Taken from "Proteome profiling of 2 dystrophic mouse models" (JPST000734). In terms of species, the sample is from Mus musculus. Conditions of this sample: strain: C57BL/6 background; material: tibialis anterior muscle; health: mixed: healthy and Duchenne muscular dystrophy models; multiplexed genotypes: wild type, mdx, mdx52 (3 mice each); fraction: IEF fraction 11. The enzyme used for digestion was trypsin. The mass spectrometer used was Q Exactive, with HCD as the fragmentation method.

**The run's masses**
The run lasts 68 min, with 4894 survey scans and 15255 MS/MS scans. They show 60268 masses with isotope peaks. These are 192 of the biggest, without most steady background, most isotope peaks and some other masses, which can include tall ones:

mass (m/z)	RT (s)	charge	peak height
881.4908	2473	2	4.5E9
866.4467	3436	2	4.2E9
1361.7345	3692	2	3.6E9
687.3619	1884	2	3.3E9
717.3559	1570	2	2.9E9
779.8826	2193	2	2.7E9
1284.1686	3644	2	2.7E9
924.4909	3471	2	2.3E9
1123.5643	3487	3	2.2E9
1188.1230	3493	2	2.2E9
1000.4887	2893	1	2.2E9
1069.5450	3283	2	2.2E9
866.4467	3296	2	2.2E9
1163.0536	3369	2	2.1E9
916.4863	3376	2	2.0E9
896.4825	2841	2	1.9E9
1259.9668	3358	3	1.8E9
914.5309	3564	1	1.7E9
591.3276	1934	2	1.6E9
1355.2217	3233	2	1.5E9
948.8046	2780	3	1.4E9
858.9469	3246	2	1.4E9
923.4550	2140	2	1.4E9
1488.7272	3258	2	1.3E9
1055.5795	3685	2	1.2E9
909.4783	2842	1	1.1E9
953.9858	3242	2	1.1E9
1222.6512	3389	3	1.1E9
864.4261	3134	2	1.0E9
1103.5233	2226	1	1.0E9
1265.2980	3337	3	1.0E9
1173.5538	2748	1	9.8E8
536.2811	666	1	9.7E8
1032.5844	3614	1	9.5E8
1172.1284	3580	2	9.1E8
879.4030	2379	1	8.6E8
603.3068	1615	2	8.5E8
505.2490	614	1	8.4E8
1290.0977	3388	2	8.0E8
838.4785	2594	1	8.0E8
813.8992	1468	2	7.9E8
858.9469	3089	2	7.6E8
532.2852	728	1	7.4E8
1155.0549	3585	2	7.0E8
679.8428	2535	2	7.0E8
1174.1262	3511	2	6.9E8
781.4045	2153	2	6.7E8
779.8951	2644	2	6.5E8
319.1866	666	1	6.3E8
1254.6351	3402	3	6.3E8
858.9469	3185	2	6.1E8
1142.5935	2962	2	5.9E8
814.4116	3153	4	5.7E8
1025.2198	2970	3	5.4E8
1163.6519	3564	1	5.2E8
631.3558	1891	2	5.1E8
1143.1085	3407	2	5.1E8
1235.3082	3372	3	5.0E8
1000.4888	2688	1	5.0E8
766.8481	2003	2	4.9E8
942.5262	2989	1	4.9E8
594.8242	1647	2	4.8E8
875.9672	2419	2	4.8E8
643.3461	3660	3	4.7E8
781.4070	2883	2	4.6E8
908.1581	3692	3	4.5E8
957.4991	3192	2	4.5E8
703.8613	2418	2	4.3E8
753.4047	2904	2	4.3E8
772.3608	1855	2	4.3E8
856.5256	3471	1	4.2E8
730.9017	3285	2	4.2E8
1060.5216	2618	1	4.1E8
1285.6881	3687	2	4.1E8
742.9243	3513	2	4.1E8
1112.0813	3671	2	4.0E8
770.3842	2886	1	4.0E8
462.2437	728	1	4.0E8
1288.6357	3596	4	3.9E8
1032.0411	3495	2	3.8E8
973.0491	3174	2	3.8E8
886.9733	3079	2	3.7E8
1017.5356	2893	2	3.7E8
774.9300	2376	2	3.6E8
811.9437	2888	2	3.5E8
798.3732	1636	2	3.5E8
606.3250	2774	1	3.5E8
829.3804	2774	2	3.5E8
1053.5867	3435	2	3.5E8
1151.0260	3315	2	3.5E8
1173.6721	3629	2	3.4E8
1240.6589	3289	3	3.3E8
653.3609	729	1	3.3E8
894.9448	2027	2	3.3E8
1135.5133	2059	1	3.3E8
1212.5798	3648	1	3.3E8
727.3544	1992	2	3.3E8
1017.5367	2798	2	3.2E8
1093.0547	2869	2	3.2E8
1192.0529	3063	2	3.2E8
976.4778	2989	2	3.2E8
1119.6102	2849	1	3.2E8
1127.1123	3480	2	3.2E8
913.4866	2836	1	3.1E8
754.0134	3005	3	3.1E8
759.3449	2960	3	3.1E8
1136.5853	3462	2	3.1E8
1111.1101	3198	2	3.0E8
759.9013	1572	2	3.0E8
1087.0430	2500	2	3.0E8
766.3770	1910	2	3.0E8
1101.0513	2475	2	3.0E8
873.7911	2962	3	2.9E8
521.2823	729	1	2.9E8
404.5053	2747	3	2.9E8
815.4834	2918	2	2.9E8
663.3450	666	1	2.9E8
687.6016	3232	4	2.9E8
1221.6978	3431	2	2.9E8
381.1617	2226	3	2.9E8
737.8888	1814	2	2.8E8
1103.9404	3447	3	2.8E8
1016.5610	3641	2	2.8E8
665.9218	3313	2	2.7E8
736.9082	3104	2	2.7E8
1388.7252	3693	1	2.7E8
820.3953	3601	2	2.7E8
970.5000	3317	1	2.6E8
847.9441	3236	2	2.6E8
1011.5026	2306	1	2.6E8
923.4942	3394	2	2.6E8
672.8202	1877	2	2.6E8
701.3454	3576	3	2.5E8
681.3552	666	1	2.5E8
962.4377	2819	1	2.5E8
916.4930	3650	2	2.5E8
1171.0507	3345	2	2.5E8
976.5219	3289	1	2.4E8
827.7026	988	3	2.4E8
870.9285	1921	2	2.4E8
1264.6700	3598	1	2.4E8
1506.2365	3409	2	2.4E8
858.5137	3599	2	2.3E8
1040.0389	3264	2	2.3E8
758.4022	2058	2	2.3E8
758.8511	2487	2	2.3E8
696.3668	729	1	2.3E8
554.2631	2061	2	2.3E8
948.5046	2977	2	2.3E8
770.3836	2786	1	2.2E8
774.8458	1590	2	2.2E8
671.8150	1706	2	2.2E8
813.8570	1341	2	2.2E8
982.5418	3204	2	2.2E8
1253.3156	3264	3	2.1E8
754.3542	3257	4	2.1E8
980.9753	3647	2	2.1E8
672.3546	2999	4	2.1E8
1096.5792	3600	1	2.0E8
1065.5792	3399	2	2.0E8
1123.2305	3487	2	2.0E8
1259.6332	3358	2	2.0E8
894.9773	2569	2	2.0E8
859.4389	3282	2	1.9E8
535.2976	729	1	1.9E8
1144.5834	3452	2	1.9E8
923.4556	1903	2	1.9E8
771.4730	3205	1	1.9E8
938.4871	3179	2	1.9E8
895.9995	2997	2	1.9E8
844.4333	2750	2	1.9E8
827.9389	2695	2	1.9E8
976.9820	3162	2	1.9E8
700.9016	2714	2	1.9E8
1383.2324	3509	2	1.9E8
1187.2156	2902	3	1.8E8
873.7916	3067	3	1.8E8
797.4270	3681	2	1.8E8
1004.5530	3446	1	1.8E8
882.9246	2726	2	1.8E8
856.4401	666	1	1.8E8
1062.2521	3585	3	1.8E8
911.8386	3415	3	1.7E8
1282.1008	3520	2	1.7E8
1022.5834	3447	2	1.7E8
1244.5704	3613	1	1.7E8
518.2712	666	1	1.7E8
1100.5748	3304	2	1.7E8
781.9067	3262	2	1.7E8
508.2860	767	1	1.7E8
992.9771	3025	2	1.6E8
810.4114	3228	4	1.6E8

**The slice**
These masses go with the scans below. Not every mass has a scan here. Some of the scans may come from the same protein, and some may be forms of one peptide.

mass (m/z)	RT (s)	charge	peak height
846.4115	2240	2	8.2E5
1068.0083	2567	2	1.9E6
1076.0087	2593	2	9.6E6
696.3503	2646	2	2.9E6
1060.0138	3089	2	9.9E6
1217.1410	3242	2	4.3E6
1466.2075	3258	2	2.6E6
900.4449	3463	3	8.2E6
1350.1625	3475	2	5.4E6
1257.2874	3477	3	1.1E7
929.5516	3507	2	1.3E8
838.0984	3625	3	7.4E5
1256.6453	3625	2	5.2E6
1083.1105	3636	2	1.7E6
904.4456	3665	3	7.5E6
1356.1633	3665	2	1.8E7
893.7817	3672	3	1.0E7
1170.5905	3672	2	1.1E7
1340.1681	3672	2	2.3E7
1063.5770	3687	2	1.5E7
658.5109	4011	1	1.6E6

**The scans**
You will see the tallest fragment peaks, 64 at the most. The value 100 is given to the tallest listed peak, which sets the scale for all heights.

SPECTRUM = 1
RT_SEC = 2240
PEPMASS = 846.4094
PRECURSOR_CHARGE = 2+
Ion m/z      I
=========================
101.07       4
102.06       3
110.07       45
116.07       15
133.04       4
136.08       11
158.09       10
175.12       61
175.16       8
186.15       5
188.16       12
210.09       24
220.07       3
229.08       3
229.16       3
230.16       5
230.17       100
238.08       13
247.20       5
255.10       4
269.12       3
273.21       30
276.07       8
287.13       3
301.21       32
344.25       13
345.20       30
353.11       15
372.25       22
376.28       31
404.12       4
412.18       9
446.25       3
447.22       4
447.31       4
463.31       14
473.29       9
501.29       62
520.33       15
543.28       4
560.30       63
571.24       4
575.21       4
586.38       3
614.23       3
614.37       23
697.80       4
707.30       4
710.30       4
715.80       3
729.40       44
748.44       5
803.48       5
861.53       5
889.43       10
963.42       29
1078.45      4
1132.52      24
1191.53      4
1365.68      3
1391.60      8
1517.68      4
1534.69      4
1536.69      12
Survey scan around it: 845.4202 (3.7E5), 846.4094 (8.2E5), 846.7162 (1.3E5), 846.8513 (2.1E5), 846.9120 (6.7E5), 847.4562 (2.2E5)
Interpretation: [TMT6plex]-AAEIDC[Carbamidomethyl]QDIE[Methyl]ER
Match confidence: likely
Next best: [TMT6plex]-AAEIDC[Carbamidomethyl]QDIEE[Methyl]R [long shot]
Fragment matches (best match):
imm. Q: 101.07
imm. E: 102.06
imm. C(cam): 133.04
y1-17: 158.09
y1: 175.12
intact tag: 230.17
a1: 273.21
int. DC[Carbamidomethyl]: 276.07
y2-17: 287.13
b1: 301.21
a2: 344.25
b2: 372.25
int. DC[Carbamidomethyl]Q: 404.12
y3: 447.22
a3: 473.29
b3: 501.29
y4-17: 543.28
y4: 560.30
a4: 586.38
b4: 614.37
b5: 729.40
b6: 889.43
y7: 963.42
y8: 1078.45
b8: 1132.52
y9: 1191.53
y11: 1391.60

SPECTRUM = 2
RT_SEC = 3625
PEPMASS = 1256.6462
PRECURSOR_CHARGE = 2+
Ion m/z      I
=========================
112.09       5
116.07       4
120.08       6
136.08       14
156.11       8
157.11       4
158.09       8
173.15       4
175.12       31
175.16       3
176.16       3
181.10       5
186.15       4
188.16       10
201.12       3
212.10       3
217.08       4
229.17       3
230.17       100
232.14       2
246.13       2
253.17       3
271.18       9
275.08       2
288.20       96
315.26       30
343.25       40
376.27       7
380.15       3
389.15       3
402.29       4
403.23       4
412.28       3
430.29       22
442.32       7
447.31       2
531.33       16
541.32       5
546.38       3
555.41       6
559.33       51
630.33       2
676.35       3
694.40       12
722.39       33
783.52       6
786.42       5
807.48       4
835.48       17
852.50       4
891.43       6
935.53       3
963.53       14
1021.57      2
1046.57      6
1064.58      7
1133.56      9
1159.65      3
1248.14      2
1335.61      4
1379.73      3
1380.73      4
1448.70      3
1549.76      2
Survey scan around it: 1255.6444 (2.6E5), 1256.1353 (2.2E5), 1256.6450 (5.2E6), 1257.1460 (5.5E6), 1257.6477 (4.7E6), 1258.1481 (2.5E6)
Interpretation: [TMT6plex]-ISEYLQTISDLETNC[Carbamidomethyl]LDLR
Match confidence: near certain
Fragment matches:
imm. R-17: 112.09
imm. Y: 136.08
y1-18: 157.11
y1-17: 158.09
y1: 175.12
int. IS: 201.12
int. SE: 217.08
intact tag: 230.17
y2-17: 271.18
int. NC[Carbamidomethyl]: 275.08
y2: 288.20
a1: 315.26
b1: 343.25
int. SEY: 380.15
int. C[Carbamidomethyl]LD: 389.15
a2: 402.29
y3: 403.23
b2-18: 412.28
b2: 430.29
a3: 531.33
b3-18: 541.32
b3: 559.33
y5: 676.35
a4: 694.40
b4: 722.39
a5: 807.48
b5: 835.48
y7: 891.43
a6: 935.53
b6: 963.53
b7-18: 1046.57
b7: 1064.58
y9: 1133.56
b8-18: 1159.65
prec-17^2: 1248.14
y11: 1335.61
b10: 1379.73
b10+i: 1380.73
y12: 1448.70
y13: 1549.76

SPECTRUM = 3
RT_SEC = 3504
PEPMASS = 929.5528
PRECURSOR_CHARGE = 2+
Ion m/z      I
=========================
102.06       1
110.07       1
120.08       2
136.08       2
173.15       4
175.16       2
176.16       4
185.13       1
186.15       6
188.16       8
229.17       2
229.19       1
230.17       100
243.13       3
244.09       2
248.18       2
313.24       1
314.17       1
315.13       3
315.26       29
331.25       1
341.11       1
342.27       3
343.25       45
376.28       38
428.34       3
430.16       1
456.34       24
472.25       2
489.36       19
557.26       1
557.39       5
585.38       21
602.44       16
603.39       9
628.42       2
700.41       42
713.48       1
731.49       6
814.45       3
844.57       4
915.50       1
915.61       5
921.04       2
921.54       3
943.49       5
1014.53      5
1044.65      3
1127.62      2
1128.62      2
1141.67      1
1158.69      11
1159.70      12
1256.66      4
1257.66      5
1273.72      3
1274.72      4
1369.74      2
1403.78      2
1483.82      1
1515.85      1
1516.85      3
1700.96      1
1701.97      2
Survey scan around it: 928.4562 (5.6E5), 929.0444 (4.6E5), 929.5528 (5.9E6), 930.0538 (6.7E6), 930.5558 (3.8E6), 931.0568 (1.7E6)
Interpretation: [TMT6plex]-LEK[Succinyl]NEALELLK[TMT6plex]
Match confidence: likely
Fragment matches:
imm. E: 102.06
int. AL: 185.13
intact tag: 230.17
int. LE: 243.13
int. NE: 244.09
int. EAL: 314.17
int. NEA: 315.13
a1: 315.26
b1: 343.25
y1: 376.28
b5^2: 472.25
y2: 489.36
y3: 602.44
b3: 700.41
y4-18: 713.48
y4: 731.49
b4: 814.45
y5: 844.57
a5: 915.50
y6: 915.61
prec-17^2: 921.04
prec-17^2+i: 921.54
b5: 943.49
b6: 1014.53
y7: 1044.65
b7: 1127.62
b7+i: 1128.62
y8-17: 1141.67
y8: 1158.69
y8+i: 1159.70
b8: 1256.66
b8+i: 1257.66
b9: 1369.74
y10: 1515.85

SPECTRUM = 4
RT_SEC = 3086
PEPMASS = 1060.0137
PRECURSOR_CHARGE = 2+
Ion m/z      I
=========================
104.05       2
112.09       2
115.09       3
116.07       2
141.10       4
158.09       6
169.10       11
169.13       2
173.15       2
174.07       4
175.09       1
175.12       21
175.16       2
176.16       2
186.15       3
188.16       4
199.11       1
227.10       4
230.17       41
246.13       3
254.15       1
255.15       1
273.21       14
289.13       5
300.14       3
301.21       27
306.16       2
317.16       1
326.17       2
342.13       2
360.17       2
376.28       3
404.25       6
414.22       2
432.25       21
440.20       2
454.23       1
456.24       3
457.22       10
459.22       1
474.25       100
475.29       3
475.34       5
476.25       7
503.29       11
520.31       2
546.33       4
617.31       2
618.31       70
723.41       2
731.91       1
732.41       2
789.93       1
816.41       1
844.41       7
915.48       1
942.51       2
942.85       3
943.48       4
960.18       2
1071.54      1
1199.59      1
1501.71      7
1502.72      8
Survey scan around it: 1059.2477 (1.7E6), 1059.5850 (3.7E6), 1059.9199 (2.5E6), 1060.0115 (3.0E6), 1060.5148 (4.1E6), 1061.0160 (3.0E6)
Interpretation: [TMT6plex]-AMADPEVQQIMSDPAMR
Match confidence: near certain
Fragment matches:
imm. M: 104.05
imm. R-17: 112.09
int. PA-28: 141.10
y1-17: 158.09
int. PA: 169.10
y1: 175.12
int. PE-28: 199.11
int. PE: 227.10
intact tag: 230.17
a1: 273.21
y2-17: 289.13
int. PAM: 300.14
b1: 301.21
y2: 306.16
int. PEV: 326.17
int. DPE: 342.13
y3-17: 360.17
a2: 404.25
b2: 432.25
int. PEVQ: 454.23
y4-18: 456.24
y4-17: 457.22
y4: 474.25
a3: 475.29
b3: 503.29
b4: 618.31
a6: 816.41
b6: 844.41
a7: 915.48
b7: 943.48
b8: 1071.54
b9: 1199.59
y13: 1501.71
y13+i: 1502.72

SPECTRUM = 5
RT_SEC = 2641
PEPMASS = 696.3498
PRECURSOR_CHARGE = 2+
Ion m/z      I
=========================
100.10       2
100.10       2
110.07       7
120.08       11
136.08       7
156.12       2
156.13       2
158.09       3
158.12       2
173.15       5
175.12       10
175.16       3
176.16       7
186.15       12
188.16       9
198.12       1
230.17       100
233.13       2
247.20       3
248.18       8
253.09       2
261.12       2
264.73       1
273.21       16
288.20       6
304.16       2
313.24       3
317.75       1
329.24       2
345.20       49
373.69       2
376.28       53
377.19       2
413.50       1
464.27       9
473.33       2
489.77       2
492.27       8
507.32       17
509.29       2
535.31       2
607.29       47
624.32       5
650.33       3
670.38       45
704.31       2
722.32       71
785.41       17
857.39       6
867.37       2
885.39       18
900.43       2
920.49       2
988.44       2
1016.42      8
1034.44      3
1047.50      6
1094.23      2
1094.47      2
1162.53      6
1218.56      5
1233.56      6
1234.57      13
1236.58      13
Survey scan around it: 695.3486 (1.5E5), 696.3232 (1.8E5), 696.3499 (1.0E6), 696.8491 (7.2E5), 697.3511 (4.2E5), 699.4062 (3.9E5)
Interpretation: [TMT6plex]-N[Deamidated]FDDYMK[TMT6plex]
Match confidence: near certain
Fragment matches:
imm. F: 120.08
imm. Y: 136.08
intact tag: 230.17
b1: 345.20
y1: 376.28
a2: 464.27
b2: 492.27
y2: 507.32
b3: 607.29
y3: 670.38
b4-18: 704.31
b4: 722.32
y4: 785.41
a5: 857.39
b5-18: 867.37
b5: 885.39
y5: 900.43
b6: 1016.42
y6: 1047.50

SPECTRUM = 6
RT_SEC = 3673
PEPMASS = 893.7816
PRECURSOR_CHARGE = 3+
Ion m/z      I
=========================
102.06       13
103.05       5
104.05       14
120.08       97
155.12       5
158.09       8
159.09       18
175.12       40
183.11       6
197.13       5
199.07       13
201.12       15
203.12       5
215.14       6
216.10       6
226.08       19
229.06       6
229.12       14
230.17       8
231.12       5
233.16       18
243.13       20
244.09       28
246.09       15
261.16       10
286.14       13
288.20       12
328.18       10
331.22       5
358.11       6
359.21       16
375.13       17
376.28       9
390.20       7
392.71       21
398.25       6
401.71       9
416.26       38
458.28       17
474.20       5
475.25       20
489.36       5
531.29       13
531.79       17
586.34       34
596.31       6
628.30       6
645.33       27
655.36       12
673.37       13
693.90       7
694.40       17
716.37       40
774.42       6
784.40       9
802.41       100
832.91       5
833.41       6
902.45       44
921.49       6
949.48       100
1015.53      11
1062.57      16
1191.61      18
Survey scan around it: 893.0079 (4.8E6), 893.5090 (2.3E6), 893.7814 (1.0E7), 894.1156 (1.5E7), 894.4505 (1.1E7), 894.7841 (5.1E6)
Interpretation: [TMT6plex]-EVQSEFIEVMNEIWANDQIR
Match confidence: near certain
Fragment matches:
imm. E: 102.06
imm. M: 104.05
imm. F: 120.08
y1-17: 158.09
imm. W: 159.09
y1: 175.12
int. EV-28: 201.12
int. VM-28: 203.12
int. IE-28: 215.14
int. QS: 216.10
int. NE-18: 226.08
int. EV: 229.12
intact tag: 230.17
int. VM: 231.12
int. FI-28: 233.16
int. IE: 243.13
int. NE: 244.09
int. MN: 246.09
int. FI: 261.16
y2: 288.20
a1: 331.22
b1: 359.21
int. MNE: 375.13
int. EFI: 390.20
y3-18: 398.25
y3: 416.26
b2: 458.28
int. EVMN: 474.20
y4: 531.29
b3: 586.34
y5-17: 628.30
y5: 645.33
b4-18: 655.36
b4: 673.37
y6: 716.37
a5: 774.42
b5-18: 784.40
b5: 802.41
y7: 902.45
a6: 921.49
b6: 949.48
y8: 1015.53
b7: 1062.57
b8: 1191.61

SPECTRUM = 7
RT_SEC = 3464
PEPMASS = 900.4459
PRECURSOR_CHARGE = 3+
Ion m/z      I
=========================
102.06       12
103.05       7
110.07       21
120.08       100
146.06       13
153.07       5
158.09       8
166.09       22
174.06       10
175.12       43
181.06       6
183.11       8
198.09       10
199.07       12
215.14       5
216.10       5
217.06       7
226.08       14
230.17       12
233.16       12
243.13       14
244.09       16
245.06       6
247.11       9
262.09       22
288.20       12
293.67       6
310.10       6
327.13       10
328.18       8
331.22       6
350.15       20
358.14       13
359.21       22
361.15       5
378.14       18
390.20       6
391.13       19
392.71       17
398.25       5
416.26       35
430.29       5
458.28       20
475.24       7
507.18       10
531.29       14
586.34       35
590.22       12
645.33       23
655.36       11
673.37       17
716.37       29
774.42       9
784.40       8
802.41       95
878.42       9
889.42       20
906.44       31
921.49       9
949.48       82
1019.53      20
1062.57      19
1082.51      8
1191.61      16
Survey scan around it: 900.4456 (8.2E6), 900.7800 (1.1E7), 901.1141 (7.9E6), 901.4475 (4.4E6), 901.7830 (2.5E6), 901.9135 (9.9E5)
Compared with scan 6, this peptide measures about 19.99 Da heavier. The peaks in common include that scan's b7, b8, y1, y2, y3, y4, y5 and y6.
Interpretation: [TMT6plex]-EVQSEFIEVM[Oxidation]NEIW[Trp->Kynurenin]ANDQIR
Match confidence: very likely
Fragment matches:
imm. E: 102.06
imm. F: 120.08
y1-17: 158.09
y1: 175.12
int. QS-18: 198.09
int. IE-28: 215.14
int. QS: 216.10
int. NE-18: 226.08
intact tag: 230.17
int. IE: 243.13
int. NE: 244.09
int. VM[Oxidation]: 247.11
int. M[Oxidation]N: 262.09
y2: 288.20
a1: 331.22
b1: 359.21
int. VM[Oxidation]N: 361.15
int. EFI: 390.20
int. M[Oxidation]NE: 391.13
y3-18: 398.25
y3: 416.26
a2: 430.29
b2: 458.28
y4: 531.29
b3: 586.34
y5: 645.33
b4-18: 655.36
b4: 673.37
y6: 716.37
a5: 774.42
b5-18: 784.40
b5: 802.41
y7-17: 889.42
y7: 906.44
a6: 921.49
b6: 949.48
y8: 1019.53
b7: 1062.57
b8: 1191.61

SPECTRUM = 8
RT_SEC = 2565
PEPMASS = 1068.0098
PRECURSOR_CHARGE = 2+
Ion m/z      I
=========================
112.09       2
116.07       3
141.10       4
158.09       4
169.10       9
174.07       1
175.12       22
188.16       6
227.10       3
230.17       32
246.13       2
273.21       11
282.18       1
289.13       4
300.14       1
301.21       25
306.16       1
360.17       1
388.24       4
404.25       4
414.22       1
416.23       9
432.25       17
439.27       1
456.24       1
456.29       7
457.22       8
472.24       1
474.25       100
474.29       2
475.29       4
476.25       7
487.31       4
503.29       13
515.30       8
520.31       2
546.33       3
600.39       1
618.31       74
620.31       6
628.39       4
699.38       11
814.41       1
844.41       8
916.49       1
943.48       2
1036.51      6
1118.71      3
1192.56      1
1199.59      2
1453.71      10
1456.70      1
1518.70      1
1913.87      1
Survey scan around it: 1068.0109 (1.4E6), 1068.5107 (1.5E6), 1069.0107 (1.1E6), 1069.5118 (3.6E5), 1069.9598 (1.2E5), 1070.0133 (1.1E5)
Against scan 4, this peptide measures about 15.99 Da heavier. Recurring here: scan 4's b3, b4, b6, b7, b9, y1, y2 and y4.
Interpretation: [TMT6plex]-AMADPEVQQIM[Oxidation]SDPAMR
Match confidence: near certain
Fragment matches:
imm. R-17: 112.09
int. PA-28: 141.10
y1-17: 158.09
int. PA: 169.10
y1: 175.12
int. PE: 227.10
intact tag: 230.17
a1: 273.21
y2-17: 289.13
int. PAM: 300.14
b1: 301.21
y2: 306.16
y3-17: 360.17
a2: 404.25
b2: 432.25
y4-18: 456.24
y4-17: 457.22
y4: 474.25
a3: 475.29
b3: 503.29
b4: 618.31
b6: 844.41
b7: 943.48
b9: 1199.59
y13-64: 1453.71

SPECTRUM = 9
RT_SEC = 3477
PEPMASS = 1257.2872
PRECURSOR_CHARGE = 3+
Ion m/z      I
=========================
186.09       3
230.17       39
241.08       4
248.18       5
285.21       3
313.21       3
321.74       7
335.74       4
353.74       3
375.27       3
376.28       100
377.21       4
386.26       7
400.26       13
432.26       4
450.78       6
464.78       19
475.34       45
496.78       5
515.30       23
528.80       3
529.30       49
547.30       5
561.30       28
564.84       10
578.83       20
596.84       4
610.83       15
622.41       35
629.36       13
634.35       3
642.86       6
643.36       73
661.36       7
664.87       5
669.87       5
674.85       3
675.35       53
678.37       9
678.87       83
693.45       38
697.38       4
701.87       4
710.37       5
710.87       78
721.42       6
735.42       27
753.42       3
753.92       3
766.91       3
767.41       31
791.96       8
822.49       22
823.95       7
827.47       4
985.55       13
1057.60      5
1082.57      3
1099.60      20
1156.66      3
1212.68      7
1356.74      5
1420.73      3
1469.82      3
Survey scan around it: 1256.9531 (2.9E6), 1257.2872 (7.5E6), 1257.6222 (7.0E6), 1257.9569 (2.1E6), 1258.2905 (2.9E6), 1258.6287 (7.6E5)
Interpretation: [TMT6plex]-PQPC[Carbamidomethyl]PSPEPRPRPC[Carbamidomethyl]PQPC[Carbamidomethyl]PSPEPRPC[Carbamidomethyl]PPLR
Match confidence: long shot
Next best: [TMT6plex]-M[Oxidation]LFSHDYVFWC[Carbamidomethyl]GDFNYRIDLPNEEVK[TMT6plex] as its M+1 isotope [long shot]
Fragment matches (best match):
intact tag: 230.17
y8^2: 496.78
y9^2: 561.30
y12^2: 701.87

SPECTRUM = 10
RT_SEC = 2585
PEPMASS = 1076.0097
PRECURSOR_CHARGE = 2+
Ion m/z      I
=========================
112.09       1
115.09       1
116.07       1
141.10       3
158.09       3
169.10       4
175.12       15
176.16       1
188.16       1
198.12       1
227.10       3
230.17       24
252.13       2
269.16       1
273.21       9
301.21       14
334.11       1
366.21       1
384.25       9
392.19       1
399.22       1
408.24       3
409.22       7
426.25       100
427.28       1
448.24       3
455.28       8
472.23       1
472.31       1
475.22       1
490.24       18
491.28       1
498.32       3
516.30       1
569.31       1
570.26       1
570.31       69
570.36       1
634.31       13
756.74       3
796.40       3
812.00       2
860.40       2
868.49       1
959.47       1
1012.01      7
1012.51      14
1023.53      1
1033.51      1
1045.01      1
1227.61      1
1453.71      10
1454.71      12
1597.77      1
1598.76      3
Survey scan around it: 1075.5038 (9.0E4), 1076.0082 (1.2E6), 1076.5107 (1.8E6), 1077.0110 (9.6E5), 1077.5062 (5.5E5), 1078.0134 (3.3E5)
Compared with scan 8, this peptide measures about 16.00 Da heavier. Shared peaks include that scan's b1 and y1. Shifted by that mass: that scan's b2 to 448.24, b4 to 634.31, b6 to 860.40, b7 to 959.47, y4 to 490.24.
Interpretation: [TMT6plex]-AM[Oxidation]ADPEVQQIMSDPAM[Oxidation]R
Match confidence: very likely
Fragment matches:
imm. R-17: 112.09
y1-17: 158.09
y1: 175.12
intact tag: 230.17
a1: 273.21
b1: 301.21
int. M[Oxidation]AD: 334.11
b2-64: 384.25
y4-64: 426.25
b2: 448.24
b3-64: 455.28
y4-18: 472.23
y4: 490.24
a3: 491.28
b4-64: 570.31
b4: 634.31
b6-64: 796.40
b6: 860.40
b7: 959.47
b8-64: 1023.53
y11-64: 1227.61
y13-64: 1453.71
y13-64+i: 1454.71
b13-64: 1597.77

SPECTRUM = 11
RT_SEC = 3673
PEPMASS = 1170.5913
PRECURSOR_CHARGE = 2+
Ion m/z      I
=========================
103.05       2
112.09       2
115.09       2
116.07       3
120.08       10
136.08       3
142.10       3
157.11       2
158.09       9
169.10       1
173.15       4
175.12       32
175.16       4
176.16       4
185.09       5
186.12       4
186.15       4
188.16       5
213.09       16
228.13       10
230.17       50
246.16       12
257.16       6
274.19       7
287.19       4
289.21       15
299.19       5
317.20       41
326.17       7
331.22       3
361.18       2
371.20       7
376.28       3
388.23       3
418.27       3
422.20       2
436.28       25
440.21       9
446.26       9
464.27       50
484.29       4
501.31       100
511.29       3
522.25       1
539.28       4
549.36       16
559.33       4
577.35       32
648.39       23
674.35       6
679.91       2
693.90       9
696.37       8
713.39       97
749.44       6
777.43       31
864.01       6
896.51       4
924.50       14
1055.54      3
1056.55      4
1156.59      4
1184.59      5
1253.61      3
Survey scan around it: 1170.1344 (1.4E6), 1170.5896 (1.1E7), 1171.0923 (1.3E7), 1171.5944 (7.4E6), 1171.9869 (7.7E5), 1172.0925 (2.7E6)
Interpretation: [TMT6plex]-SFIAEFMESLQDPDLNVR
Match confidence: near certain
Fragment matches:
imm. R-17: 112.09
imm. F: 120.08
y1-18: 157.11
y1-17: 158.09
y1: 175.12
int. DP-28: 185.09
int. DP: 213.09
int. LN: 228.13
intact tag: 230.17
y2-17: 257.16
y2: 274.19
a1: 289.21
b1: 317.20
int. PDL: 326.17
y3-17: 371.20
y3: 388.23
a2: 436.28
int. PDLN: 440.21
b2-18: 446.26
b2: 464.27
y4-17: 484.29
y4: 501.31
int. PDLNV: 539.28
a3: 549.36
b3: 577.35
b4: 648.39
y6-17: 696.37
y6: 713.39
a5: 749.44
b5: 777.43
a6: 896.51
b6: 924.50
b7: 1055.54
y10: 1156.59
b8: 1184.59
b9-18: 1253.61

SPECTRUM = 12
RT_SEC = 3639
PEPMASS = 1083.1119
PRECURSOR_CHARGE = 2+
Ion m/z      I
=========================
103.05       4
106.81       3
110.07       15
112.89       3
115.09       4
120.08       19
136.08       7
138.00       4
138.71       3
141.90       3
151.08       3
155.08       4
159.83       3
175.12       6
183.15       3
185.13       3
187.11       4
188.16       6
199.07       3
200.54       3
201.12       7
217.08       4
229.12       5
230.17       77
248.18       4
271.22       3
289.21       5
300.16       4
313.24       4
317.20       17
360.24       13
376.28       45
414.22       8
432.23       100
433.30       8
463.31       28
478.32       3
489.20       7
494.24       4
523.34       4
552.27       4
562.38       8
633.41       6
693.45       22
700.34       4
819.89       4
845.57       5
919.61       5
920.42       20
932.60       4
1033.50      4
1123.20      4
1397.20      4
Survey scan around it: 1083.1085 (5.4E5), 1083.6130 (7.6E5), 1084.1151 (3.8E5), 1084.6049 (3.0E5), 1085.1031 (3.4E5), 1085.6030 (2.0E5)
Interpretation: [TMT6plex]-SDPFEDLSLSVLAVSK[TMT6plex]
Match confidence: near certain
Fragment matches:
imm. F: 120.08
int. LA: 185.13
int. SV: 187.11
int. LS: 201.12
int. DL: 229.12
intact tag: 230.17
a1: 289.21
b1: 317.20
y1: 376.28
b2-18: 414.22
b2: 432.23
y2: 463.31
int. DPFE: 489.20
y8^2: 523.34
y3: 562.38
y4: 633.41
y6: 845.57
b6: 920.42
y7: 932.60
b7: 1033.50

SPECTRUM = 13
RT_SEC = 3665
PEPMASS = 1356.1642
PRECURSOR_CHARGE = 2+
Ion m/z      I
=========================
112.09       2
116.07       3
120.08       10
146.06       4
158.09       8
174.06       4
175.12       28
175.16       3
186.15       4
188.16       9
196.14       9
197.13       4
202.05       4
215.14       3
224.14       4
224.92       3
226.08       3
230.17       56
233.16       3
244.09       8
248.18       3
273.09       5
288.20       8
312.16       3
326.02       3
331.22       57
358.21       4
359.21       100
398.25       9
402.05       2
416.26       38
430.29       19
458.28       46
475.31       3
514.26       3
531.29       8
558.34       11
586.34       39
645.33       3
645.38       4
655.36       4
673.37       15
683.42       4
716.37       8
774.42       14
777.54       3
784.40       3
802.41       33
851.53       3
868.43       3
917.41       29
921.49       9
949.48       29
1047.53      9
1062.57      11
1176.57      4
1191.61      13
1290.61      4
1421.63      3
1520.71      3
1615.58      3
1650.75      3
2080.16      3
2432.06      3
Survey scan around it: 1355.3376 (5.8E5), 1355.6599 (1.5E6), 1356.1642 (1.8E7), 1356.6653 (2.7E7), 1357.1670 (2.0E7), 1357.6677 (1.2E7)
Compared with scan 6, the neutral mass is about 31.99 Da heavier. The peaks in common include that scan's b7, b8, y1, y2, y3, y4, y5 and y6. Moved by the same mass: that scan's y8 to 1047.53.
Interpretation: [TMT6plex]-EVQSEFIEVMNEIW[Dioxidation]ANDQIR
Match confidence: very likely
Fragment matches:
imm. R-17: 112.09
imm. F: 120.08
y1-17: 158.09
y1: 175.12
int. NE-18: 226.08
intact tag: 230.17
int. NE: 244.09
y2: 288.20
a1: 331.22
b1: 359.21
y3-18: 398.25
y3: 416.26
a2: 430.29
b2: 458.28
y4-17: 514.26
y4: 531.29
a3: 558.34
b3: 586.34
y5: 645.33
a4: 645.38
b4-18: 655.36
b4: 673.37
y6: 716.37
a5: 774.42
b5-18: 784.40
b5: 802.41
y7-17: 917.41
a6: 921.49
b6: 949.48
y8: 1047.53
b7: 1062.57
y9: 1176.57
b8: 1191.61
y10: 1290.61
y11: 1421.63
y12: 1520.71

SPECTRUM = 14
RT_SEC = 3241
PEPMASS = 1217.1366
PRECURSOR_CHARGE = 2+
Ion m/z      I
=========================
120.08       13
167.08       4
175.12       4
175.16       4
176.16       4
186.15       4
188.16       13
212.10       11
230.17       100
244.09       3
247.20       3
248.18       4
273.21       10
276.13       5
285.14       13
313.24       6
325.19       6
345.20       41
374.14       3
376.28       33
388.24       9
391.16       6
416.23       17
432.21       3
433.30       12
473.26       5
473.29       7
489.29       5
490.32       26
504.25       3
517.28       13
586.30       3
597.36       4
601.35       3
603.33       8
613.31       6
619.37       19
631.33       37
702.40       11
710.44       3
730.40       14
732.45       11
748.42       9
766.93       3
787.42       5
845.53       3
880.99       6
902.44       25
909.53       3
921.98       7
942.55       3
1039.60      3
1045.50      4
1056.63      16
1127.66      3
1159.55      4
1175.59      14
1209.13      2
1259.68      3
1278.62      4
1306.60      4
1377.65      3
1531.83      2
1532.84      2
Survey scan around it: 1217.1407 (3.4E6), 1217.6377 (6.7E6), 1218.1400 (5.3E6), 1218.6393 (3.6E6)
Interpretation: [TMT6plex]-DATNVGDE[Methyl]GGFAPNILENK[TMT6plex]
Match confidence: very likely
Fragment matches:
imm. F: 120.08
int. PN: 212.10
intact tag: 230.17
int. EN: 244.09
int. GFA: 276.13
int. PNI: 325.19
b1: 345.20
y1: 376.28
a2: 388.24
b2: 416.23
y2-17: 473.29
a3: 489.29
y2: 490.32
b3: 517.28
y3-18: 601.35
a4: 603.33
b4-18: 613.31
y3: 619.37
b4: 631.33
a5: 702.40
b5: 730.40
y4: 732.45
b6: 787.42
y5: 845.53
b7: 902.44
y6-17: 942.55
y7-17: 1039.60
b8: 1045.50
y7: 1056.63
y8: 1127.66
b10: 1159.55
a11: 1278.62
b11: 1306.60
b12: 1377.65
y12: 1531.83
y12+i: 1532.84

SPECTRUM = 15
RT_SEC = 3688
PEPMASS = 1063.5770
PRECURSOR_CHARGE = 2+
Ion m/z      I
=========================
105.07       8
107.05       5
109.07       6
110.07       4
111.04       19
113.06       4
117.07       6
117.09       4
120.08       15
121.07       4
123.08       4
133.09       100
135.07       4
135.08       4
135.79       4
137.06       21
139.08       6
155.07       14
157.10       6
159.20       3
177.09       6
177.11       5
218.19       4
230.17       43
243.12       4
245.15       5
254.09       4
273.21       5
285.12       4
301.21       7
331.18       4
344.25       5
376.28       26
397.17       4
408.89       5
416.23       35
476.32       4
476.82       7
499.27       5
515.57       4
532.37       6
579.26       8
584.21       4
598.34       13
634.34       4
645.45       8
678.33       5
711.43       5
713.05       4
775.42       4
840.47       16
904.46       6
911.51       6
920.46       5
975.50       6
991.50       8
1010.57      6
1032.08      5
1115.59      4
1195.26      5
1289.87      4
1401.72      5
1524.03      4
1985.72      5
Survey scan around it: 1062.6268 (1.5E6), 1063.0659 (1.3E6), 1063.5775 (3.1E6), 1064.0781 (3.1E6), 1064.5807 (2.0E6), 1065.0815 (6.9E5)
Interpretation: [TMT6plex]-ADM[Dioxidation]VIEAVFEDLGVK[TMT6plex]
Match confidence: very likely
Fragment matches:
imm. F: 120.08
intact tag: 230.17
a1: 273.21
b1: 301.21
y1: 376.28
b2: 416.23
y3: 532.37
b3: 579.26
y4: 645.45
b4: 678.33
b6: 920.46
b7: 991.50

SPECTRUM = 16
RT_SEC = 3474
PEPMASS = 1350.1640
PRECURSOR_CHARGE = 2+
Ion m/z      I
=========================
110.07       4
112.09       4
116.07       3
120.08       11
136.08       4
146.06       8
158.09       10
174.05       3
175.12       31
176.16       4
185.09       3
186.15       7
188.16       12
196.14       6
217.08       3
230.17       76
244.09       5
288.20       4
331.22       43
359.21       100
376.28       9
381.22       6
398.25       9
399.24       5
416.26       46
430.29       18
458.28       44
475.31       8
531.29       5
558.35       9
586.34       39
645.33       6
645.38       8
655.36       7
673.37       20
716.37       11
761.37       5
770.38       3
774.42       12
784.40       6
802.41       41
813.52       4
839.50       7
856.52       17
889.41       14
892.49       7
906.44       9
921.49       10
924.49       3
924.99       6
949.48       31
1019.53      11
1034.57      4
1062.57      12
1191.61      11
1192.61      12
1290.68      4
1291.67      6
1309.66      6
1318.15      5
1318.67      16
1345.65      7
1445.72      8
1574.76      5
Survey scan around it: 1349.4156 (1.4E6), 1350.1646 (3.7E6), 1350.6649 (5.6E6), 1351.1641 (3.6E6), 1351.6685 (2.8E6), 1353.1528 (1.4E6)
The same neutral mass as scan 7, in a different charge state and at about the same time. Shared peaks include that scan's y1, y2, y3, y4, y5, y6, y7 and y8.
Interpretation: [TMT6plex]-EVQSEFIEVM[Oxidation]NEIW[Trp->Kynurenin]ANDQIR
Match confidence: very likely
Fragment matches:
imm. R-17: 112.09
imm. F: 120.08
y1-17: 158.09
y1: 175.12
int. SE: 217.08
intact tag: 230.17
int. NE: 244.09
y2: 288.20
a1: 331.22
b1: 359.21
y3-18: 398.25
y3-17: 399.24
y3: 416.26
a2: 430.29
b2: 458.28
y4: 531.29
a3: 558.35
b3: 586.34
y5: 645.33
a4: 645.38
b4-18: 655.36
b4: 673.37
y6: 716.37
a5: 774.42
b5-18: 784.40
b5: 802.41
y7-17: 889.41
y7: 906.44
a6: 921.49
b6: 949.48
y8: 1019.53
a7: 1034.57
b7: 1062.57
b8: 1191.61
b8+i: 1192.61
b9: 1290.68
b9+i: 1291.67
y11-64: 1345.65

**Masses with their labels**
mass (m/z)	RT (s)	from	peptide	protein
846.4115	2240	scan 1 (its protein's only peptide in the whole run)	[TMT6plex]-AAEIDC[Carbamidomethyl]QDIE[Methyl]ER (site uncertain)	Sptb (rests on one peptide)
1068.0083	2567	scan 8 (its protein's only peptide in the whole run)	[TMT6plex]-AMADPEVQQIM[Oxidation]SDPAMR	Stip1 (rests on one peptide)
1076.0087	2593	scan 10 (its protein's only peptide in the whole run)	[TMT6plex]-AM[Oxidation]ADPEVQQIMSDPAM[Oxidation]R	Stip1 (rests on one peptide)
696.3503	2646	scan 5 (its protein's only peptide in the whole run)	[TMT6plex]-N[Deamidated]FDDYMK[TMT6plex]	Fabp3 (or a close relative) (rests on one peptide)
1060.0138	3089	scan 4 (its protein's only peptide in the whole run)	[TMT6plex]-AMADPEVQQIMSDPAMR	Stip1 (rests on one peptide)
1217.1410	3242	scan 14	[TMT6plex]-DATNVGDE[Methyl]GGFAPNILENK[TMT6plex]	Eno1
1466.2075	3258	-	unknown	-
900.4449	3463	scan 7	[TMT6plex]-EVQSEFIEVM[Oxidation]NEIW[Trp->Kynurenin]ANDQIR	Hadha
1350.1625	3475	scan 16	[TMT6plex]-EVQSEFIEVM[Oxidation]NEIW[Trp->Kynurenin]ANDQIR	Hadha
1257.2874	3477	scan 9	[TMT6plex]-PQPC[Carbamidomethyl]PSPEPRPRPC[Carbamidomethyl]PQPC[Carbamidomethyl]PSPEPRPC[Carbamidomethyl]PPLR (only a guess)	-
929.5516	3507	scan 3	[TMT6plex]-LEK[Succinyl]NEALELLK[TMT6plex] (uncertain)	-
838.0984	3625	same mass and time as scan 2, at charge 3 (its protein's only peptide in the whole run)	[TMT6plex]-ISEYLQTISDLETNC[Carbamidomethyl]LDLR	Atg16l1 (rests on one peptide)
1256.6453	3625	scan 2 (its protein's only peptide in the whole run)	[TMT6plex]-ISEYLQTISDLETNC[Carbamidomethyl]LDLR	Atg16l1 (rests on one peptide)
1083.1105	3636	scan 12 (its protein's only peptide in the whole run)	[TMT6plex]-SDPFEDLSLSVLAVSK[TMT6plex]	Synj1 (rests on one peptide)
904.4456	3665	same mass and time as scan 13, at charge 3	[TMT6plex]-EVQSEFIEVMNEIW[Dioxidation]ANDQIR	Hadha
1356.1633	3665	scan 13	[TMT6plex]-EVQSEFIEVMNEIW[Dioxidation]ANDQIR	Hadha
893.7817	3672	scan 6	[TMT6plex]-EVQSEFIEVMNEIWANDQIR	Hadha
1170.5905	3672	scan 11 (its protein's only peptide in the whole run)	[TMT6plex]-SFIAEFMESLQDPDLNVR	Cand2 (rests on one peptide)
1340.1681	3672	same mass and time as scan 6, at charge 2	[TMT6plex]-EVQSEFIEVMNEIWANDQIR	Hadha
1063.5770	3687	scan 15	[TMT6plex]-ADM[Dioxidation]VIEAVFEDLGVK[TMT6plex]	Hadha
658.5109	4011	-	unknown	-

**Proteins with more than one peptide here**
- Scans 6, 7, 13, 15 and 16: 2 peptides of Trifunctional enzyme subunit alpha, mitochondrial (Hadha, Q8BMS1). These scans cover residues 67-86 and 441-455 of its 763 residues.